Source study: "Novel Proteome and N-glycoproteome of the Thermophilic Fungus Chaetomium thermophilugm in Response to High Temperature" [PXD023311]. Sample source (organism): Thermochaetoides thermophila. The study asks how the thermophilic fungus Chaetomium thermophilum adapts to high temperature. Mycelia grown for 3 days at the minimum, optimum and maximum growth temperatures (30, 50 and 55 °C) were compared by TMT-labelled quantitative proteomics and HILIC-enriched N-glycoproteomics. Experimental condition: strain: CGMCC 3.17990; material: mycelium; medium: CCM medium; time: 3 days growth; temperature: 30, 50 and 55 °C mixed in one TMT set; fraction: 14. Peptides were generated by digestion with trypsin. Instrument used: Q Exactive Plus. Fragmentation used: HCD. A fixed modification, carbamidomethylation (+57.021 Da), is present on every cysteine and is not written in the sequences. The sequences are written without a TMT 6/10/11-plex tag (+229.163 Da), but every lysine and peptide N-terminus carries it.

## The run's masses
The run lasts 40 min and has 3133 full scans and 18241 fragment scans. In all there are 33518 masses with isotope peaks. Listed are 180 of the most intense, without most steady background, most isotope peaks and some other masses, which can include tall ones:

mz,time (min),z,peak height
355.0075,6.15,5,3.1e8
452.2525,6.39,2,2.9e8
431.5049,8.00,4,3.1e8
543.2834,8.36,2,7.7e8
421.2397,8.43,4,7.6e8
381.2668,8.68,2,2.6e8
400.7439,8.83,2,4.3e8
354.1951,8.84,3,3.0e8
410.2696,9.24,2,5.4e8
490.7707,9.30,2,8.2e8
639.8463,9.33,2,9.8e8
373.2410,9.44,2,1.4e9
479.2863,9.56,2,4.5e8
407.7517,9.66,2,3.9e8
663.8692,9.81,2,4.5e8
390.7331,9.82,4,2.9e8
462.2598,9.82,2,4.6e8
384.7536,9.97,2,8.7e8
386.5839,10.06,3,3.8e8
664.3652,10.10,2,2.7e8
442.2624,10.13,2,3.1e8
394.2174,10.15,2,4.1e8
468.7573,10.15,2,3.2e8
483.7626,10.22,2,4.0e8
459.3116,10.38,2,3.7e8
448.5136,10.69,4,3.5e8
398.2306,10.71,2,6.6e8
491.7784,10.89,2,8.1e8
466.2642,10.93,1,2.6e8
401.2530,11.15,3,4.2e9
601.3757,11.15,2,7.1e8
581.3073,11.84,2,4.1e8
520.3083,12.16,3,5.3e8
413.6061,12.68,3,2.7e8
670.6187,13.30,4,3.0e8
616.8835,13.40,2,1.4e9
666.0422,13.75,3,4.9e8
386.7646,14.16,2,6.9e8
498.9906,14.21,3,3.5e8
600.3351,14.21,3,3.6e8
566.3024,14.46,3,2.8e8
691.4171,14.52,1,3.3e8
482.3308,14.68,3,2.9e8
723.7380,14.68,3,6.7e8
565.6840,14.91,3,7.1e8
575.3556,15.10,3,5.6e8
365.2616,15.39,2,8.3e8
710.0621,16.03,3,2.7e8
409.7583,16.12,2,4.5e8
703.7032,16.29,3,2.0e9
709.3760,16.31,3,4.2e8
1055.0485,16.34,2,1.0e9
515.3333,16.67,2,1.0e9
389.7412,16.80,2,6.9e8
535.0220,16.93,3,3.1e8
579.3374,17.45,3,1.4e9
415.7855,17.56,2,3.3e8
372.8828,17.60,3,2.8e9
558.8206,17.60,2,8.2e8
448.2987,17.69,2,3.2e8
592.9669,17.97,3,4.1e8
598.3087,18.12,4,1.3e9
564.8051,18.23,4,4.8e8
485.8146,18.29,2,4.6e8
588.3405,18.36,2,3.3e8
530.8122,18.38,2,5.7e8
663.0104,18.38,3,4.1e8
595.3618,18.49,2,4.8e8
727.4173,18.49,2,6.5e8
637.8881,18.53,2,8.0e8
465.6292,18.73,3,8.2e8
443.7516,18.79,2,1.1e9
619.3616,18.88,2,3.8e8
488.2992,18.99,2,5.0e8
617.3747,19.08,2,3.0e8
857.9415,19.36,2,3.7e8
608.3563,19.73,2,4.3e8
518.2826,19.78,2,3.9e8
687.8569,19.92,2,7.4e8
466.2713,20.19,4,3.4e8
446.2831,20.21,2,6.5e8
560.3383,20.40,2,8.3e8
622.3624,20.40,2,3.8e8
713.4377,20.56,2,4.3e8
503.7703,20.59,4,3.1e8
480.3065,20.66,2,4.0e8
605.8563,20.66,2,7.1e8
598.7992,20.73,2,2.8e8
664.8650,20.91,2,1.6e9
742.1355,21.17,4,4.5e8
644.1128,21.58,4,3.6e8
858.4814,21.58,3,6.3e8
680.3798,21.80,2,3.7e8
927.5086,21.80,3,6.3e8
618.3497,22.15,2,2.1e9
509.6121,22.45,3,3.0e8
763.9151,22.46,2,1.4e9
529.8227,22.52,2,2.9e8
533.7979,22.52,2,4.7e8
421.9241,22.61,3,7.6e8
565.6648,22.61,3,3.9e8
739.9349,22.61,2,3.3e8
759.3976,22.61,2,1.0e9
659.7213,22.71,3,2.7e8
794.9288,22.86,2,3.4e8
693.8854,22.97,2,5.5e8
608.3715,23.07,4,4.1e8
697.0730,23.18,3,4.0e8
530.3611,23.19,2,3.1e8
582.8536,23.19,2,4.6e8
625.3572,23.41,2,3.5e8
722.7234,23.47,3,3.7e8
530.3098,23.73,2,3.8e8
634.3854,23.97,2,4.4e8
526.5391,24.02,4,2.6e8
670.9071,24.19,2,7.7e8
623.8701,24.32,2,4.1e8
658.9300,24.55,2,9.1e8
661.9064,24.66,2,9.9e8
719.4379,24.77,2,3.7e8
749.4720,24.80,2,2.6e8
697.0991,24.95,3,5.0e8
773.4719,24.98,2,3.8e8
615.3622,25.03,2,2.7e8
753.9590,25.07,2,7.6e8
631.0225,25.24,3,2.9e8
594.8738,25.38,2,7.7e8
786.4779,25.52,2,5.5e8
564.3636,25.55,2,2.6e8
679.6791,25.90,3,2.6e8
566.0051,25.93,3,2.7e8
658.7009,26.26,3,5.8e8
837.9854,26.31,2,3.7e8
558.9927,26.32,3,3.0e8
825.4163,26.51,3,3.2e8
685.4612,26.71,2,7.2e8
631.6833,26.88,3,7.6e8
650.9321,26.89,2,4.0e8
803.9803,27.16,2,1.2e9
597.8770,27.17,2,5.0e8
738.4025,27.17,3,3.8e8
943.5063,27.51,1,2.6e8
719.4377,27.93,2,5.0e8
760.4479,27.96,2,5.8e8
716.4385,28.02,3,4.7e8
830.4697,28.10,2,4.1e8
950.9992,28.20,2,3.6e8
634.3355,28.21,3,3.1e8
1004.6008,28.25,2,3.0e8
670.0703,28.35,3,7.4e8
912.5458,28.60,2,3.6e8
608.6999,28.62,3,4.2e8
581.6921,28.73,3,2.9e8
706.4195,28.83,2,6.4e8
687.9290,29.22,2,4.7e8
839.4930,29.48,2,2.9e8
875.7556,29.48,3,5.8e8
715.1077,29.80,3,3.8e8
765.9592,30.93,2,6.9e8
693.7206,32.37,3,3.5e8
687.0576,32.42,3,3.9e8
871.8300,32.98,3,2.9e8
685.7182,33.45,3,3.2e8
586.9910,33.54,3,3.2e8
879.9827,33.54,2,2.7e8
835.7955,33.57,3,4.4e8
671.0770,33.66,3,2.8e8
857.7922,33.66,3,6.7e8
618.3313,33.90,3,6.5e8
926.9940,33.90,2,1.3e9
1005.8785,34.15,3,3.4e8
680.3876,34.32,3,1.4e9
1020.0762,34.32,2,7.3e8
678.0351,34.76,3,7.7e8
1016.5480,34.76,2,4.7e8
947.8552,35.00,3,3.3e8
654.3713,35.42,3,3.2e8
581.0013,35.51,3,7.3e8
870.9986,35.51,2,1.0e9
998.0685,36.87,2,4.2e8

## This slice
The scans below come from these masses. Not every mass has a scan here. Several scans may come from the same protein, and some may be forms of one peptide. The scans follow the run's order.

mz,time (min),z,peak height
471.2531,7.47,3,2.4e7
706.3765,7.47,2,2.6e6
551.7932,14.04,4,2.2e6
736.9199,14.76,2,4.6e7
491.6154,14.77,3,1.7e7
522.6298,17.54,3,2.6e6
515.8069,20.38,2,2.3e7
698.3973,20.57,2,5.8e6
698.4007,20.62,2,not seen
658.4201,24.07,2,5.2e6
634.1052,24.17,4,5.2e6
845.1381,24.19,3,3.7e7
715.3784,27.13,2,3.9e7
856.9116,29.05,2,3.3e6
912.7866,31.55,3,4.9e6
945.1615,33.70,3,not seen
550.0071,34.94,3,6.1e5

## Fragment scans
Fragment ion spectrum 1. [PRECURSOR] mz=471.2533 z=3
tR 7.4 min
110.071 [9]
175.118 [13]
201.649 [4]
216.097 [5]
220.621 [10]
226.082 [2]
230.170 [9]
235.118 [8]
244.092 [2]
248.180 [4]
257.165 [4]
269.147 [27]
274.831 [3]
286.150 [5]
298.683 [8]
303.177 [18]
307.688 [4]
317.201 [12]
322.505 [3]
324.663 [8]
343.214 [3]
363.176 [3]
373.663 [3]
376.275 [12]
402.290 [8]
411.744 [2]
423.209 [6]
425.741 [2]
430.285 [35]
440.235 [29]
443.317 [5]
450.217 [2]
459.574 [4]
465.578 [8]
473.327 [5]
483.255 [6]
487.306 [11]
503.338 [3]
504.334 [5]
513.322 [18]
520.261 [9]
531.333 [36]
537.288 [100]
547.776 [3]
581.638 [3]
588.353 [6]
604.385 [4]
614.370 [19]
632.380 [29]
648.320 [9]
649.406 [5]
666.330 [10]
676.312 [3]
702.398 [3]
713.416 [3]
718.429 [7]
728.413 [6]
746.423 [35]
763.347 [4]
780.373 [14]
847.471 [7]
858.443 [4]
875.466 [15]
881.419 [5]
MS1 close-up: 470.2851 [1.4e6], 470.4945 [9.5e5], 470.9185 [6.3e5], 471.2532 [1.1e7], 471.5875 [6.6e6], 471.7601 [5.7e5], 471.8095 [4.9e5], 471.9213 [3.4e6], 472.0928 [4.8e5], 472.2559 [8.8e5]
Proposed sequence: SITTNEPHQR
Confidence: 0.99
Also possible: none close
Identified fragments:
mz,ion
175.118,y1 +R
303.177,y2 +Q
440.235,y3 +H
220.621,y3++
537.288,y4 +P
269.147,y4++
666.330,y5 +E
780.373,y6 +N
881.419,y7 +T
317.201,b1 +S
430.285,b2 +I
531.333,b3 +T
632.380,b4 +T
746.423,b5 +N
875.466,b6 +E
286.150,y2-NH3
423.209,y3-NH3
520.261,y4-NH3
648.320,y5-H2O
324.663,y5-H2O++
763.347,y6-NH3
513.322,b3-H2O
614.370,b4-H2O
728.413,b5-H2O
858.443,b6-NH3
402.290,a2
503.338,a3
604.385,a4
718.429,a5
847.471,a6
465.578,precursor-NH3+++
216.097,internal TN
226.082,internal NE-H2O
235.118,internal PH
244.092,internal NE
363.176,internal PHQ
110.071,immonium H
230.170,tag ion

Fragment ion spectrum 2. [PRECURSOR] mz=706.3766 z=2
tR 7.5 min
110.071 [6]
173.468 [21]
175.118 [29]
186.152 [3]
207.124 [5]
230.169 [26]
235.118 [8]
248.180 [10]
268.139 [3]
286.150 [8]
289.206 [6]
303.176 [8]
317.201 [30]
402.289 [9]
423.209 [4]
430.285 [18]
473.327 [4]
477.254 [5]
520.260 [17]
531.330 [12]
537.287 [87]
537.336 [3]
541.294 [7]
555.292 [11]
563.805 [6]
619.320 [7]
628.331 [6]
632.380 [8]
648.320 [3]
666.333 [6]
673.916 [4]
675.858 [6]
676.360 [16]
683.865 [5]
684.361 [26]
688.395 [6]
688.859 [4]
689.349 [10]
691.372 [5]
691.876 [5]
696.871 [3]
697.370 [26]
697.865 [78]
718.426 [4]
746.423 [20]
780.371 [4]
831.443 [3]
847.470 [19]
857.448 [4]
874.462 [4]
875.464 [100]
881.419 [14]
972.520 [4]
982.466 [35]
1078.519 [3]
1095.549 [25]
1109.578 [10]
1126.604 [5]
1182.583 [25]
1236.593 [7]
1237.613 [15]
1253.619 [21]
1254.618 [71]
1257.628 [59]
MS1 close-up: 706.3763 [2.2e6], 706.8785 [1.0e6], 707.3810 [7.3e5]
The same neutral mass as scan 1, at another charge and at about the same time. Recurring here: that scan's b5, b6, y1, y2, y4, y5, y6 and y7.
Proposed sequence: SITTNEPHQR
Confidence: 0.99
Also possible: none close
Identified fragments:
mz,ion
175.118,y1 +R
303.176,y2 +Q
537.287,y4 +PH
666.333,y5 +E
780.371,y6 +N
881.419,y7 +T
982.466,y8 +T
1095.549,y9 +I
317.201,b1 +S
430.285,b2 +I
531.330,b3 +T
632.380,b4 +T
746.423,b5 +N
875.464,b6 +E
972.520,b7 +P
1109.578,b8 +H
555.292,b8++
619.320,b9++ +Q
286.150,y2-NH3
423.209,y3-NH3
520.260,y4-NH3
648.320,y5-H2O
1078.519,y9-NH3
857.448,b6-H2O
289.206,a1
402.289,a2
718.426,a5
847.470,a6
697.370,precursor-H2O++
697.865,precursor-NH3++
207.124,internal PH-CO
235.118,internal PH
110.071,immonium H
230.169,tag ion

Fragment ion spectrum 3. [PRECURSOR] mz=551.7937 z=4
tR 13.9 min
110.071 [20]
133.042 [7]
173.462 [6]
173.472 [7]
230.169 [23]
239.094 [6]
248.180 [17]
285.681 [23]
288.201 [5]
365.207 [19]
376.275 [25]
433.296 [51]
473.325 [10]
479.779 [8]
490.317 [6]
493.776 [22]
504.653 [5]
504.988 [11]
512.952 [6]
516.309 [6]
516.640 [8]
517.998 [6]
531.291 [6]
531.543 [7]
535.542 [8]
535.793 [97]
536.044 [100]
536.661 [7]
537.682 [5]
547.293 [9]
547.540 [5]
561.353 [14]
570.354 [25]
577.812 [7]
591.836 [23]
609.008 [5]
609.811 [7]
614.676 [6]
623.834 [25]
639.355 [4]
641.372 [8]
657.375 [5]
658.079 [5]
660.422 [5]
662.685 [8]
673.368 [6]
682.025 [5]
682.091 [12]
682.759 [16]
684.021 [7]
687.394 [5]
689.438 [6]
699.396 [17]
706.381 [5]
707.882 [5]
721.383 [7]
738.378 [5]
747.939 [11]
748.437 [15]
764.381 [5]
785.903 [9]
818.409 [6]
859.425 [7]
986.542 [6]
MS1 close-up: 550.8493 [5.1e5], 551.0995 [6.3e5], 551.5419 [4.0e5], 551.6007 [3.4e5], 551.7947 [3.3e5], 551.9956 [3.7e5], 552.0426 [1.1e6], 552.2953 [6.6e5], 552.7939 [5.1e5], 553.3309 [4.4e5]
Proposed sequence: RVEDGTVLM(+15.99)VCEHGK
Confidence: 0.99
Also possible: none close
Identified fragments:
mz,ion
376.275,y1 +K
433.296,y2 +G
570.354,y3 +H
285.681,y3++
699.396,y4 +E
859.425,y5 +C
609.811,y8++ +LM(+15.99)V
738.378,y11++ +GTV
365.207,b4++
986.542,b7 +GTV
493.776,b7++
623.834,b9++ +LM(+15.99)
673.368,b10++ +V
577.812,y8-CH4SO++
706.381,y11-CH4SO++
535.793,precursor-CH4SO++++
547.293,precursor-H2O++++
547.540,precursor-NH3++++
110.071,immonium H
133.042,immonium C(cam)
230.169,tag ion
536.044,precursor-CH4SO++++ isotope

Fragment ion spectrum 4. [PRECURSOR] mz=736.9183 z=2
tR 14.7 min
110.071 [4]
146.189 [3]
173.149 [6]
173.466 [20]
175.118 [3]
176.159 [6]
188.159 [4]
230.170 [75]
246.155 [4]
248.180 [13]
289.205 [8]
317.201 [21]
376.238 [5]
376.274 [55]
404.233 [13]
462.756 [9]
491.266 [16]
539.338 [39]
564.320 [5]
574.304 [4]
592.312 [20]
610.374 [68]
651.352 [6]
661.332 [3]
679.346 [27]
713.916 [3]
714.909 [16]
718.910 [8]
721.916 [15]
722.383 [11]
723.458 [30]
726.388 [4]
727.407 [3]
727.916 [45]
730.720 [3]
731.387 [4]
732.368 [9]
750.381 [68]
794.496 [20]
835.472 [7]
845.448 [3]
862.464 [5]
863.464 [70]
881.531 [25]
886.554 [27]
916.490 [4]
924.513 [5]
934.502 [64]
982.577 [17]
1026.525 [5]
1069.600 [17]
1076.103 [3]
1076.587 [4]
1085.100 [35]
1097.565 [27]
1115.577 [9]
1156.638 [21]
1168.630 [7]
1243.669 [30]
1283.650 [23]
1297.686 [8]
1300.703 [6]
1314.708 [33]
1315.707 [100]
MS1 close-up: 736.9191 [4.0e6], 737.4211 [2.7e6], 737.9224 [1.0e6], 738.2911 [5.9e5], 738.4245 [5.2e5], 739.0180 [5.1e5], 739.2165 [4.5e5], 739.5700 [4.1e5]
Proposed sequence: SSSTSAIAYK
Confidence: 0.99
Also possible: none close
Identified fragments:
mz,ion
376.274,y1 +K
539.338,y2 +Y
610.374,y3 +A
723.458,y4 +I
794.496,y5 +A
881.531,y6 +S
982.577,y7 +T
1069.600,y8 +S
1156.638,y9 +S
317.201,b1 +S
404.233,b2 +S
491.266,b3 +S
592.312,b4 +T
679.346,b5 +S
750.381,b6 +A
863.464,b7 +I
934.502,b8 +A
1097.565,b9 +Y
574.304,b4-H2O
661.332,b5-H2O
732.368,b6-H2O
845.448,b7-H2O
916.490,b8-H2O
289.205,a1
376.238,a2
564.320,a4
651.352,a5
722.383,a6
835.472,a7
727.916,precursor-H2O++
230.170,tag ion

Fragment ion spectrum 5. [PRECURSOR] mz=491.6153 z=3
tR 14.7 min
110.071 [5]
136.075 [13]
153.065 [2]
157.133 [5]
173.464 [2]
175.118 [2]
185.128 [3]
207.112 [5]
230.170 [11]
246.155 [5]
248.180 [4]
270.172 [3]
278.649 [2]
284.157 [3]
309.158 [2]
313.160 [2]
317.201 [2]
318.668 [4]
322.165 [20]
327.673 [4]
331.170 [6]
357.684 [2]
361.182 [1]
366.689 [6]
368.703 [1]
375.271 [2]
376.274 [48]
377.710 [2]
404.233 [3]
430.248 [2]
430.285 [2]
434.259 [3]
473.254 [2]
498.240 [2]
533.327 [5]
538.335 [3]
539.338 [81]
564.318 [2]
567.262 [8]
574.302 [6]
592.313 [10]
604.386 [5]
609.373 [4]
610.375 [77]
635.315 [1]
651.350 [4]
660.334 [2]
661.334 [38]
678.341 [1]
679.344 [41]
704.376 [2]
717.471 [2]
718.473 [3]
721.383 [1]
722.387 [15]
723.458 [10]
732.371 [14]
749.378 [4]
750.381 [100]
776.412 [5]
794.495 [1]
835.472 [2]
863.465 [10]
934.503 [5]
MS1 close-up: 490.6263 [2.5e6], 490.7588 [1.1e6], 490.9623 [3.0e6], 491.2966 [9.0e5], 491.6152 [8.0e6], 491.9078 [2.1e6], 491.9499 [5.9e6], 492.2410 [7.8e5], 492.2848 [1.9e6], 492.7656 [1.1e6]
Same neutral mass as scan 4, at another charge and at about the same time. The peaks in common include scan 4's b6, b7, b8, y1, y2, y3, y4 and y5.
Proposed sequence: SSSTSAIAYK
Confidence: 0.99
Also possible: none close
Identified fragments:
mz,ion
376.274,y1 +K
539.338,y2 +Y
270.172,y2++
610.375,y3 +A
723.458,y4 +I
794.495,y5 +A
317.201,b1 +S
404.233,b2 +S
592.313,b4 +ST
679.344,b5 +S
750.381,b6 +A
863.465,b7 +I
934.503,b8 +A
473.254,b3-H2O
574.302,b4-H2O
661.334,b5-H2O
732.371,b6-H2O
564.318,a4
651.350,a5
722.387,a6
835.472,a7
157.133,internal AI-CO
185.128,internal AI
136.075,immonium Y
230.170,tag ion

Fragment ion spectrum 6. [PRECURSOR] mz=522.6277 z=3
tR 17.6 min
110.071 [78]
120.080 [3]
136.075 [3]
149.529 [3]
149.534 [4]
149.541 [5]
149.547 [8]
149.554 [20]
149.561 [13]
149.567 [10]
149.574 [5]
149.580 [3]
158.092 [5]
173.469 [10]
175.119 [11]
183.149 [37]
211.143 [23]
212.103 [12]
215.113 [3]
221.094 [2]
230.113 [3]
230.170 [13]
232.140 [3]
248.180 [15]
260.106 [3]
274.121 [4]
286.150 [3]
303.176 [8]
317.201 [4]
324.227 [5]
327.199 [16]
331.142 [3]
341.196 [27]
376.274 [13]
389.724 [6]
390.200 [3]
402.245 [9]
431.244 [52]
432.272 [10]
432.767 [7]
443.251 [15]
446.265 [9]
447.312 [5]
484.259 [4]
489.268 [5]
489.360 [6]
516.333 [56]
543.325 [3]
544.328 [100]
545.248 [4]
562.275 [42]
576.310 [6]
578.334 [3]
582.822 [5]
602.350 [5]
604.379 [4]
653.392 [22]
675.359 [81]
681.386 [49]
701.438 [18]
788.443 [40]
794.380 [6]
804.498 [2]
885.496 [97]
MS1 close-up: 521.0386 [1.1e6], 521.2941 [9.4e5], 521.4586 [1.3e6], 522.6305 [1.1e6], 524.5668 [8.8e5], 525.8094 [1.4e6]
Proposed sequence: SNIHPLLCVAGR
Confidence: 0.99
Also possible: none close
Identified fragments:
mz,ion
175.119,y1 +R
232.140,y2 +G
303.176,y3 +A
402.245,y4 +V
562.275,y5 +C
675.359,y6 +L
788.443,y7 +L
885.496,y8 +P
443.251,y8++
317.201,b1 +S
431.244,b2 +N
544.328,b3 +I
681.386,b4 +H
341.196,b4++
389.724,b5++ +P
446.265,b6++ +L
582.822,b8++ +LC
158.092,y1-NH3
215.113,y2-NH3
286.150,y3-NH3
545.248,y5-NH3
516.333,a3
653.392,a4
183.149,internal PL-CO
211.143,internal PL
260.106,internal CV
274.121,internal LC
324.227,internal PLL
331.142,internal CVA
484.259,internal PLLC
110.071,immonium H
230.170,tag ion

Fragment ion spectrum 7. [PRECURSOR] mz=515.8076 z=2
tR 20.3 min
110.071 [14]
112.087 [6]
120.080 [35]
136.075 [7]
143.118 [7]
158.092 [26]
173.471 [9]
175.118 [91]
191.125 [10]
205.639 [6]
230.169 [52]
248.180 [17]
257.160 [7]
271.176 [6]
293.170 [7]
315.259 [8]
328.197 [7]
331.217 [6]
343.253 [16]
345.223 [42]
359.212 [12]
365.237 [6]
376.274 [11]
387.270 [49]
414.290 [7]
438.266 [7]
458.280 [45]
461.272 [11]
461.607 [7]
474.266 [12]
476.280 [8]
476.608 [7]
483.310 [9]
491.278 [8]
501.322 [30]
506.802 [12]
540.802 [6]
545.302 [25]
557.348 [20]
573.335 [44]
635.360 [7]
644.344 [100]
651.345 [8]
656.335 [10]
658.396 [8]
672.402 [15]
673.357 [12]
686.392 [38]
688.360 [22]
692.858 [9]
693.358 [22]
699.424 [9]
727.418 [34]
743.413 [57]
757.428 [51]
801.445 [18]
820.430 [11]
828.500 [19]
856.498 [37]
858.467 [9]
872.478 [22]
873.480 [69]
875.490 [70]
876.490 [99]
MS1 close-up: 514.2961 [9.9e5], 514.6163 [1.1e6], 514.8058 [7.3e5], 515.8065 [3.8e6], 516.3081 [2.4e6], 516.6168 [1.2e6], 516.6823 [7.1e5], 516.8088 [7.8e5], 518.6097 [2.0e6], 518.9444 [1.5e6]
Proposed sequence: IDVEGLR
Confidence: 0.99
Also possible: none close
Identified fragments:
mz,ion
175.118,y1 +R
345.223,y3 +GL
474.266,y4 +E
573.335,y5 +V
688.360,y6 +D
343.253,b1 +I
458.280,b2 +D
557.348,b3 +V
686.392,b4 +E
743.413,b5 +G
856.498,b6 +L
158.092,y1-NH3
271.176,y2-NH3
328.197,y3-NH3
315.259,a1
658.396,a4
828.500,a6
506.802,precursor-H2O++
112.087,immonium R-NH3
230.169,tag ion

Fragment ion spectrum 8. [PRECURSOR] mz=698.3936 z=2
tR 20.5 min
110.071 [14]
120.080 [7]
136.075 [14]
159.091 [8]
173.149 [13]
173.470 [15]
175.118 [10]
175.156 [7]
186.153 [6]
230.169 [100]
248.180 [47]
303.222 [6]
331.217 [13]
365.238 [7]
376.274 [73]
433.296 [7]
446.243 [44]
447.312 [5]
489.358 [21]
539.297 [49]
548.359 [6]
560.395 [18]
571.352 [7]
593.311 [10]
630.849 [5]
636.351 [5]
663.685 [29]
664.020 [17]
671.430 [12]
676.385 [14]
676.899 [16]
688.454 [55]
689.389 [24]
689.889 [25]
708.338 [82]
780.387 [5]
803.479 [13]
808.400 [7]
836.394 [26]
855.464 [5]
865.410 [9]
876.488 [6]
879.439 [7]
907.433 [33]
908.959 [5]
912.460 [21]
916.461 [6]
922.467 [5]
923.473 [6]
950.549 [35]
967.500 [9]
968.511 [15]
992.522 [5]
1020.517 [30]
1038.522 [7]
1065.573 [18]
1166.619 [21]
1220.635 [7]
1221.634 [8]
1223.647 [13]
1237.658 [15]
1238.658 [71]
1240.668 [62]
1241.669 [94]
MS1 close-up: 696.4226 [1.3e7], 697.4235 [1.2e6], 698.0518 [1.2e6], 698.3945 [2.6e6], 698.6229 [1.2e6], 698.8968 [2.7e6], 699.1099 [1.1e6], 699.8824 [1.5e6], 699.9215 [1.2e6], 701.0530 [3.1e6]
Proposed sequence: TDFDQALK
Confidence: 0.99
Also possible: none close
Identified fragments:
mz,ion
376.274,y1 +K
489.358,y2 +L
560.395,y3 +A
688.454,y4 +Q
803.479,y5 +D
950.549,y6 +F
1065.573,y7 +D
331.217,b1 +T
446.243,b2 +D
593.311,b3 +F
708.338,b4 +D
836.394,b5 +Q
907.433,b6 +A
1020.517,b7 +L
671.430,y4-NH3
303.222,a1
808.400,a5
879.439,a6
992.522,a7
689.389,precursor-H2O++
689.889,precursor-NH3++
120.080,immonium F
230.169,tag ion

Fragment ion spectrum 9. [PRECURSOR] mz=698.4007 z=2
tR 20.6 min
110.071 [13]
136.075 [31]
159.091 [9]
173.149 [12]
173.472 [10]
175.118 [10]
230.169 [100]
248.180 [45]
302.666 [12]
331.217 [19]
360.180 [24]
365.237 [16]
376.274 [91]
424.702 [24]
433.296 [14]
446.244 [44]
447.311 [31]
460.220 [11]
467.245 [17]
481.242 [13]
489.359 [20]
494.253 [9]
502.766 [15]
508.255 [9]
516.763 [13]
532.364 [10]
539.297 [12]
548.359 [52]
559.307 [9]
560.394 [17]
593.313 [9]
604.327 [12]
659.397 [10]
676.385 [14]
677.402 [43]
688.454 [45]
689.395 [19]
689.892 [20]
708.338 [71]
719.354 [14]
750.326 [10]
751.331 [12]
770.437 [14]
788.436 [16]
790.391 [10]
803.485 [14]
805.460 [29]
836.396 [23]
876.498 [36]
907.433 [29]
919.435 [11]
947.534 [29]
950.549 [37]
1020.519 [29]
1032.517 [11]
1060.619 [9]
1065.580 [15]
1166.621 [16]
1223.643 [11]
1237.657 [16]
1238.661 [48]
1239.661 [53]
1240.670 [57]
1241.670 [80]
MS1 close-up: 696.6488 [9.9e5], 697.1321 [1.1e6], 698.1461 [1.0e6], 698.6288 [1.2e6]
The same precursor as scan 8 and at about the same time. Shared peaks include that scan's b7, y1, y2, y3, y4, y5, y6 and y7.
Proposed sequence: TDFDQALK
Confidence: 0.90
Also possible: none close
Identified fragments:
mz,ion
376.274,y1 +K
489.359,y2 +L
560.394,y3 +A
688.454,y4 +Q
803.485,y5 +D
950.549,y6 +F
1065.580,y7 +D
331.217,b1 +T
446.244,b2 +D
593.313,b3 +F
708.338,b4 +D
836.396,b5 +Q
907.433,b6 +A
1020.519,b7 +L
689.395,precursor-H2O++
230.169,tag ion
689.892,precursor-H2O++ isotope

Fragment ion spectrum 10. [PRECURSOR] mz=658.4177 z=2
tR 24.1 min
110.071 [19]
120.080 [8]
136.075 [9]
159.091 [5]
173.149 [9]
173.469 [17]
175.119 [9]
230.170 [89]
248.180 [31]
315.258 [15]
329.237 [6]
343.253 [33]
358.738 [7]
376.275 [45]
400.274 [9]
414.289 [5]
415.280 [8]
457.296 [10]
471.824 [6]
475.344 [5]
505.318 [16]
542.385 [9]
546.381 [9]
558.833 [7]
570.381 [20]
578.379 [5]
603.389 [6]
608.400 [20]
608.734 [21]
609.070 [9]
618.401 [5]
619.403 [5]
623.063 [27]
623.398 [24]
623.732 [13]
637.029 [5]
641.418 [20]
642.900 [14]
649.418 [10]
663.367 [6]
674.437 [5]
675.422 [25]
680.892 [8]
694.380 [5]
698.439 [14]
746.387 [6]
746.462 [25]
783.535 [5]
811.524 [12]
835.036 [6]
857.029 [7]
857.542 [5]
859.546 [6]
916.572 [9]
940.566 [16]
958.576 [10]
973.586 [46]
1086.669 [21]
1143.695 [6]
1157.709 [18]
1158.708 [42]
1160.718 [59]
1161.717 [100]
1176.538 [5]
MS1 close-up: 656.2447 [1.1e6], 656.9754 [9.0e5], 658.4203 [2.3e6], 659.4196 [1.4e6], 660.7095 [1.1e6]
Proposed sequence: LGGLAGIEK
Confidence: 0.99
Also possible: none close
Identified fragments:
mz,ion
376.275,y1 +K
505.318,y2 +E
618.401,y3 +I
675.422,y4 +G
746.462,y5 +A
859.546,y6 +L
916.572,y7 +G
973.586,y8 +G
343.253,b1 +L
400.274,b2 +G
457.296,b3 +G
570.381,b4 +L
641.418,b5 +A
698.439,b6 +G
811.524,b7 +I
940.566,b8 +E
315.258,a1
542.385,a4
649.418,precursor-H2O++
230.170,tag ion

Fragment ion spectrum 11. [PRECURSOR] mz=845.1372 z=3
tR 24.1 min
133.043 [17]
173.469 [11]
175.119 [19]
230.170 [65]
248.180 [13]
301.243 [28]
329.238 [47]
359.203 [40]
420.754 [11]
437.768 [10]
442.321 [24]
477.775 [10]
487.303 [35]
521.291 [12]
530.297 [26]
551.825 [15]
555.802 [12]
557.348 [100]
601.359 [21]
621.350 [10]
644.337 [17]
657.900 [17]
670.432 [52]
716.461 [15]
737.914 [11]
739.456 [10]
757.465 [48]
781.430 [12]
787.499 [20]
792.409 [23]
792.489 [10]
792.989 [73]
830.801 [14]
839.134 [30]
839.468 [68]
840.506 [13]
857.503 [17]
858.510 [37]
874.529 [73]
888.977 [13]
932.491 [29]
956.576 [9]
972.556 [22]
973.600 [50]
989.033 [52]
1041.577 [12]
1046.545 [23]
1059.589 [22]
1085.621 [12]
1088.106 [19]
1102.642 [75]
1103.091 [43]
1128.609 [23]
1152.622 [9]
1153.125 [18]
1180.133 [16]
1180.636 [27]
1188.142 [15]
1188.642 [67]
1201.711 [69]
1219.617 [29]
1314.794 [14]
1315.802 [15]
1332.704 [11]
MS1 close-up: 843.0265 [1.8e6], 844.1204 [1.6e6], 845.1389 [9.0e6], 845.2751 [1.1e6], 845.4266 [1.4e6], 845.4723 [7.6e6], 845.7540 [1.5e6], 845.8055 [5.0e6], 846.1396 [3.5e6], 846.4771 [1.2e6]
Proposed sequence: VLDISTNSCIVEVSAKPSR
Confidence: 0.99
Also possible: none close
Identified fragments:
mz,ion
175.119,y1 +R
359.203,y3 +PS
716.461,y4 +K
787.499,y5 +A
874.529,y6 +S
437.768,y6++
973.600,y7 +V
487.303,y7++
1102.642,y8 +E
551.825,y8++
1201.711,y9 +V
601.359,y9++
1314.794,y10 +I
657.900,y10++
737.914,y11++ +C
781.430,y12++ +S
888.977,y14++ +TN
932.491,y15++ +S
989.033,y16++ +I
1046.545,y17++ +D
1103.091,y18++ +L
329.238,b1 +V
442.321,b2 +L
557.348,b3 +D
670.432,b4 +I
757.465,b5 +S
858.510,b6 +T
972.556,b7 +N
1059.589,b8 +S
1219.617,b9 +C
1332.704,b10 +I
1088.106,b16++
857.503,y6-NH3
956.576,y7-NH3
1085.621,y8-NH3
739.456,b5-H2O
840.506,b6-H2O
1041.577,b8-H2O
301.243,a1
839.134,precursor-H2O+++
839.468,precursor-NH3+++
133.043,immonium C(cam)
230.170,tag ion
1315.802,y10 isotope

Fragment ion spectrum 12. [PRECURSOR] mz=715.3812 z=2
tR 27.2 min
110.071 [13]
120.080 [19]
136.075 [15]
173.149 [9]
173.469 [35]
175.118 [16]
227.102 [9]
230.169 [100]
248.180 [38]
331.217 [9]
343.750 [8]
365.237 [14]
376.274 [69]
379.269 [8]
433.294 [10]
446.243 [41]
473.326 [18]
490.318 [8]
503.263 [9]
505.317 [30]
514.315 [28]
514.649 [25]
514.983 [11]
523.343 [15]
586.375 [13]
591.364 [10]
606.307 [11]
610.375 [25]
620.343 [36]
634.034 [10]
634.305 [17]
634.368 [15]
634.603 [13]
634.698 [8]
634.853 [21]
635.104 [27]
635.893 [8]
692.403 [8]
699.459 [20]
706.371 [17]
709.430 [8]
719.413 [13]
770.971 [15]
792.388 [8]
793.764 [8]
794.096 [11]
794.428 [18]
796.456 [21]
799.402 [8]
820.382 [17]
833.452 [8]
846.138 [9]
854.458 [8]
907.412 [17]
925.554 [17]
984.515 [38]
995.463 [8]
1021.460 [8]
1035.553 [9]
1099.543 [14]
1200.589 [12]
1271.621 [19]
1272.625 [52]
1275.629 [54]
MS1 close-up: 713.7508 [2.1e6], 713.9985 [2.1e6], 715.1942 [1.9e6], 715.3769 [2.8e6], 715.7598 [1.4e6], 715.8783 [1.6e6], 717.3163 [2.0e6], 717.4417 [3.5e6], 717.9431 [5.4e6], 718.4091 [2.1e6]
Proposed sequence: TDGMWSFK
Confidence: 0.99
Also possible: none close
Identified fragments:
mz,ion
376.274,y1 +K
523.343,y2 +F
610.375,y3 +S
796.456,y4 +W
984.515,y6 +GM
1099.543,y7 +D
331.217,b1 +T
446.243,b2 +D
503.263,b3 +G
634.305,b4 +M
820.382,b5 +W
907.412,b6 +S
606.307,a4
792.388,a5
706.371,precursor-H2O++
120.080,immonium F
230.169,tag ion

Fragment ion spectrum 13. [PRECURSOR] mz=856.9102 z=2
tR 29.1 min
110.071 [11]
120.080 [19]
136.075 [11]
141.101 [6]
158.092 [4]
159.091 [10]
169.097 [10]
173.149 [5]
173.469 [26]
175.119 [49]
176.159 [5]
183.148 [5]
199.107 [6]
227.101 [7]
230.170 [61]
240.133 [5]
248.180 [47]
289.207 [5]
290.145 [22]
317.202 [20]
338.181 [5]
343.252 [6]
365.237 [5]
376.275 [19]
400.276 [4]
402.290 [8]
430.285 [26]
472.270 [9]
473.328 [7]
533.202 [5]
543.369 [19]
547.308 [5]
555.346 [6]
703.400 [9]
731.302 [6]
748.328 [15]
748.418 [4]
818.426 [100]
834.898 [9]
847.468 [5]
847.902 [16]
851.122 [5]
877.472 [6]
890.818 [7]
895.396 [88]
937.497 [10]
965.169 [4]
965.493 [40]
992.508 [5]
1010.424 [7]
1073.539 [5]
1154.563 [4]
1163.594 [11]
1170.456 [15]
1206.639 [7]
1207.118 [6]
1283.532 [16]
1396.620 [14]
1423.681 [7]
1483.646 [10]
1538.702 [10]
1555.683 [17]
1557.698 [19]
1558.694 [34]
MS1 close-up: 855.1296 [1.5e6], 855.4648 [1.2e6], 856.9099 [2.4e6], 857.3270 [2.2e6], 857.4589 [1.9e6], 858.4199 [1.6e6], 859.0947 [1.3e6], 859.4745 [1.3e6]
Proposed sequence: SLLCDFPTMEDR
Confidence: 0.99
Also possible: none close
Identified fragments:
mz,ion
175.119,y1 +R
290.145,y2 +D
748.328,y6
895.396,y7 +F
1010.424,y8 +D
1170.456,y9 +C
1283.532,y10 +L
1396.620,y11 +L
317.202,b1 +S
430.285,b2 +L
543.369,b3 +L
703.400,b4 +C
818.426,b5 +D
965.493,b6 +F
1163.594,b8 +PT
1423.681,b10 +ME
1538.702,b11 +D
158.092,y1-NH3
533.202,y4-NH3
731.302,y6-NH3
289.207,a1
402.290,a2
937.497,a6
847.902,precursor-H2O++
199.107,internal PT
120.080,immonium F
230.170,tag ion

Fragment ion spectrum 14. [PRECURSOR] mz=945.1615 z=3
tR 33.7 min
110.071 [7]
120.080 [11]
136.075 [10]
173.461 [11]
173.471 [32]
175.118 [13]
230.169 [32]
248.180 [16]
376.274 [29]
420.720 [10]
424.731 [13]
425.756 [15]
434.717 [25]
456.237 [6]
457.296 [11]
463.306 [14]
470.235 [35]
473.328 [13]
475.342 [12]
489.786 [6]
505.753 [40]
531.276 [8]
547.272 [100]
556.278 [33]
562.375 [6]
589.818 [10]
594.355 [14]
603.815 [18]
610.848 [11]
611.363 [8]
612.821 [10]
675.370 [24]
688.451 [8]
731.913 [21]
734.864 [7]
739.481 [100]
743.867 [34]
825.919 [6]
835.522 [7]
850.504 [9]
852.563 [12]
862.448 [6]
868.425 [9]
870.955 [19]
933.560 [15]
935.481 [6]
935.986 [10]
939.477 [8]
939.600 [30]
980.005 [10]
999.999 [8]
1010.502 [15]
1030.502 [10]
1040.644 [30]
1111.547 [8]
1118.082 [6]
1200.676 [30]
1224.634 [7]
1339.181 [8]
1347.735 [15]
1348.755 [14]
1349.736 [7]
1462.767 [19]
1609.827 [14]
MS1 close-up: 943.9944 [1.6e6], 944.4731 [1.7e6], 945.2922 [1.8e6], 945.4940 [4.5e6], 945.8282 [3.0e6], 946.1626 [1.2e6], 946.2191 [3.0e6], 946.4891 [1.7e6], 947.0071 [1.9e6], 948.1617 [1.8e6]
Proposed sequence: NLHGGCAATLFDFCTSIPLALVAR
Confidence: 0.99
Also possible: none close
Identified fragments:
mz,ion
175.118,y1 +R
739.481,y7
852.563,y8 +I
939.600,y9 +S
1040.644,y10 +T
1200.676,y11 +C
1347.735,y12 +F
1462.767,y13 +D
1609.827,y14 +F
457.296,b2 +NL
594.355,b3 +H
868.425,b6 +GGC
434.717,b6++
470.235,b7++ +A
1010.502,b8 +A
505.753,b8++
1111.547,b9 +T
556.278,b9++
1224.634,b10 +L
612.821,b10++
743.867,b12++ +FD
547.272,b9-H2O++
603.815,b10-H2O++
734.864,b12-H2O++
110.071,immonium H
120.080,immonium F
230.169,tag ion

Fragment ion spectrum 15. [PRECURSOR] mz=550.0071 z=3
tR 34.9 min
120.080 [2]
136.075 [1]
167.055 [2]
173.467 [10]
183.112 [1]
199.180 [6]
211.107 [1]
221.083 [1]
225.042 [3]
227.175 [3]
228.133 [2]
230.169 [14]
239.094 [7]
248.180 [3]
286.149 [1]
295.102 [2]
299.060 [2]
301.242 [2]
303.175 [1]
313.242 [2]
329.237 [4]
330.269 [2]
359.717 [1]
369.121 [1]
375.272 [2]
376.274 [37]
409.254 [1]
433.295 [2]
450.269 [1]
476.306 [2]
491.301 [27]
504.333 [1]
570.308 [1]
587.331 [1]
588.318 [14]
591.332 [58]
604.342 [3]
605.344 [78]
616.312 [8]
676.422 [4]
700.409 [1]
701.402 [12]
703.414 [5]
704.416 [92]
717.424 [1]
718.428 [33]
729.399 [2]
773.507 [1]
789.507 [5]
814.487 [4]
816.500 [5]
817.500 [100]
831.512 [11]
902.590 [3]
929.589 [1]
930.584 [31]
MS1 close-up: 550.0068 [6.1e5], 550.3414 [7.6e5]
Proposed sequence: VFDILLLNDK
Confidence: 0.99
Also possible: none close
Identified fragments:
mz,ion
376.274,y1 +K
491.301,y2 +D
605.344,y3 +N
303.175,y3++
718.428,y4 +L
359.717,y4++
831.512,y5 +L
329.237,b1 +V
476.306,b2 +F
591.332,b3 +D
704.416,b4 +I
817.500,b5 +L
930.584,b6 +L
587.331,y3-H2O
588.318,y3-NH3
701.402,y4-NH3
814.487,y5-NH3
301.242,a1
676.422,a4
789.507,a5
902.590,a6
199.180,internal IL-CO
227.175,internal IL
228.133,internal LN
120.080,immonium F
230.169,tag ion

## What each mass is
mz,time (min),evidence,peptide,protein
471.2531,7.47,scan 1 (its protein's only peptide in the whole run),SITTNEPHQR,Putative NGG1 interacting factor (G0S2E4) (rests on one peptide)
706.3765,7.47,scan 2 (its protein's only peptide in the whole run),SITTNEPHQR,Putative NGG1 interacting factor (G0S2E4) (rests on one peptide)
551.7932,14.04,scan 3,RVEDGTVLM(+15.99)VCEHGK,Thioesterase domain-containing protein (G0S3R1)
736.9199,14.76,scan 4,SSSTSAIAYK,Acetolactate synthase small subunit-like protein (G0S046)
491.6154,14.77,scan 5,SSSTSAIAYK,Acetolactate synthase small subunit-like protein (G0S046)
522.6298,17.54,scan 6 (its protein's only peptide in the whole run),SNIHPLLCVAGR,Enoyl reductase (ER) domain-containing protein (G0S2N2) (rests on one peptide)
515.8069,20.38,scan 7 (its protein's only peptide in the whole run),IDVEGLR,HT_0061110 (rests on one peptide)
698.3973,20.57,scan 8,TDFDQALK,Peroxisomal ATPase PEX1 (G0SCH3)
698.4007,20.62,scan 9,TDFDQALK,Peroxisomal ATPase PEX1 (G0SCH3)
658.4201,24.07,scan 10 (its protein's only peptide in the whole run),LGGLAGIEK,Calcium-transporting ATPase (G0SAN4) (rests on one peptide)
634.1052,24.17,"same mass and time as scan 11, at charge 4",VLDISTNSCIVEVSAKPSR,Acetolactate synthase small subunit-like protein (G0S046)
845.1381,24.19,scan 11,VLDISTNSCIVEVSAKPSR,Acetolactate synthase small subunit-like protein (G0S046)
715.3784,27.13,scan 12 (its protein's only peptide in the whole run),TDGMWSFK,Putative dynein light chain protein (G0S9H8) (rests on one peptide)
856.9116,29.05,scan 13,SLLCDFPTMEDR,Peroxisomal ATPase PEX1 (G0SCH3)
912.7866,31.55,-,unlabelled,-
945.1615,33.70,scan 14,NLHGGCAATLFDFCTSIPLALVAR,Thioesterase domain-containing protein (G0S3R1)
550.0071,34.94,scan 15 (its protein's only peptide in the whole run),VFDILLLNDK,DNA ligase (G0S6M3) (rests on one peptide)

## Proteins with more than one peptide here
- Scans 3 and 14: 2 peptides of Thioesterase domain-containing protein (CTHT_0030310, G0S3R1, Chaetomium thermophilum). These scans cover residues 82-105 and 154-168 of its 179 residues.
- Scans 4, 5 and 11: 2 peptides of Acetolactate synthase small subunit-like protein (CTHT_0008710, G0S046, Chaetomium thermophilum). These scans cover residues 38-47 and 254-272 of its 325 residues.
- Scans 8, 9 and 13: 2 peptides of Peroxisomal ATPase PEX1 (CTHT_0057230, G0SCH3, Chaetomium thermophilum). These scans cover residues 848-855 and 1037-1048 of its 1266 residues.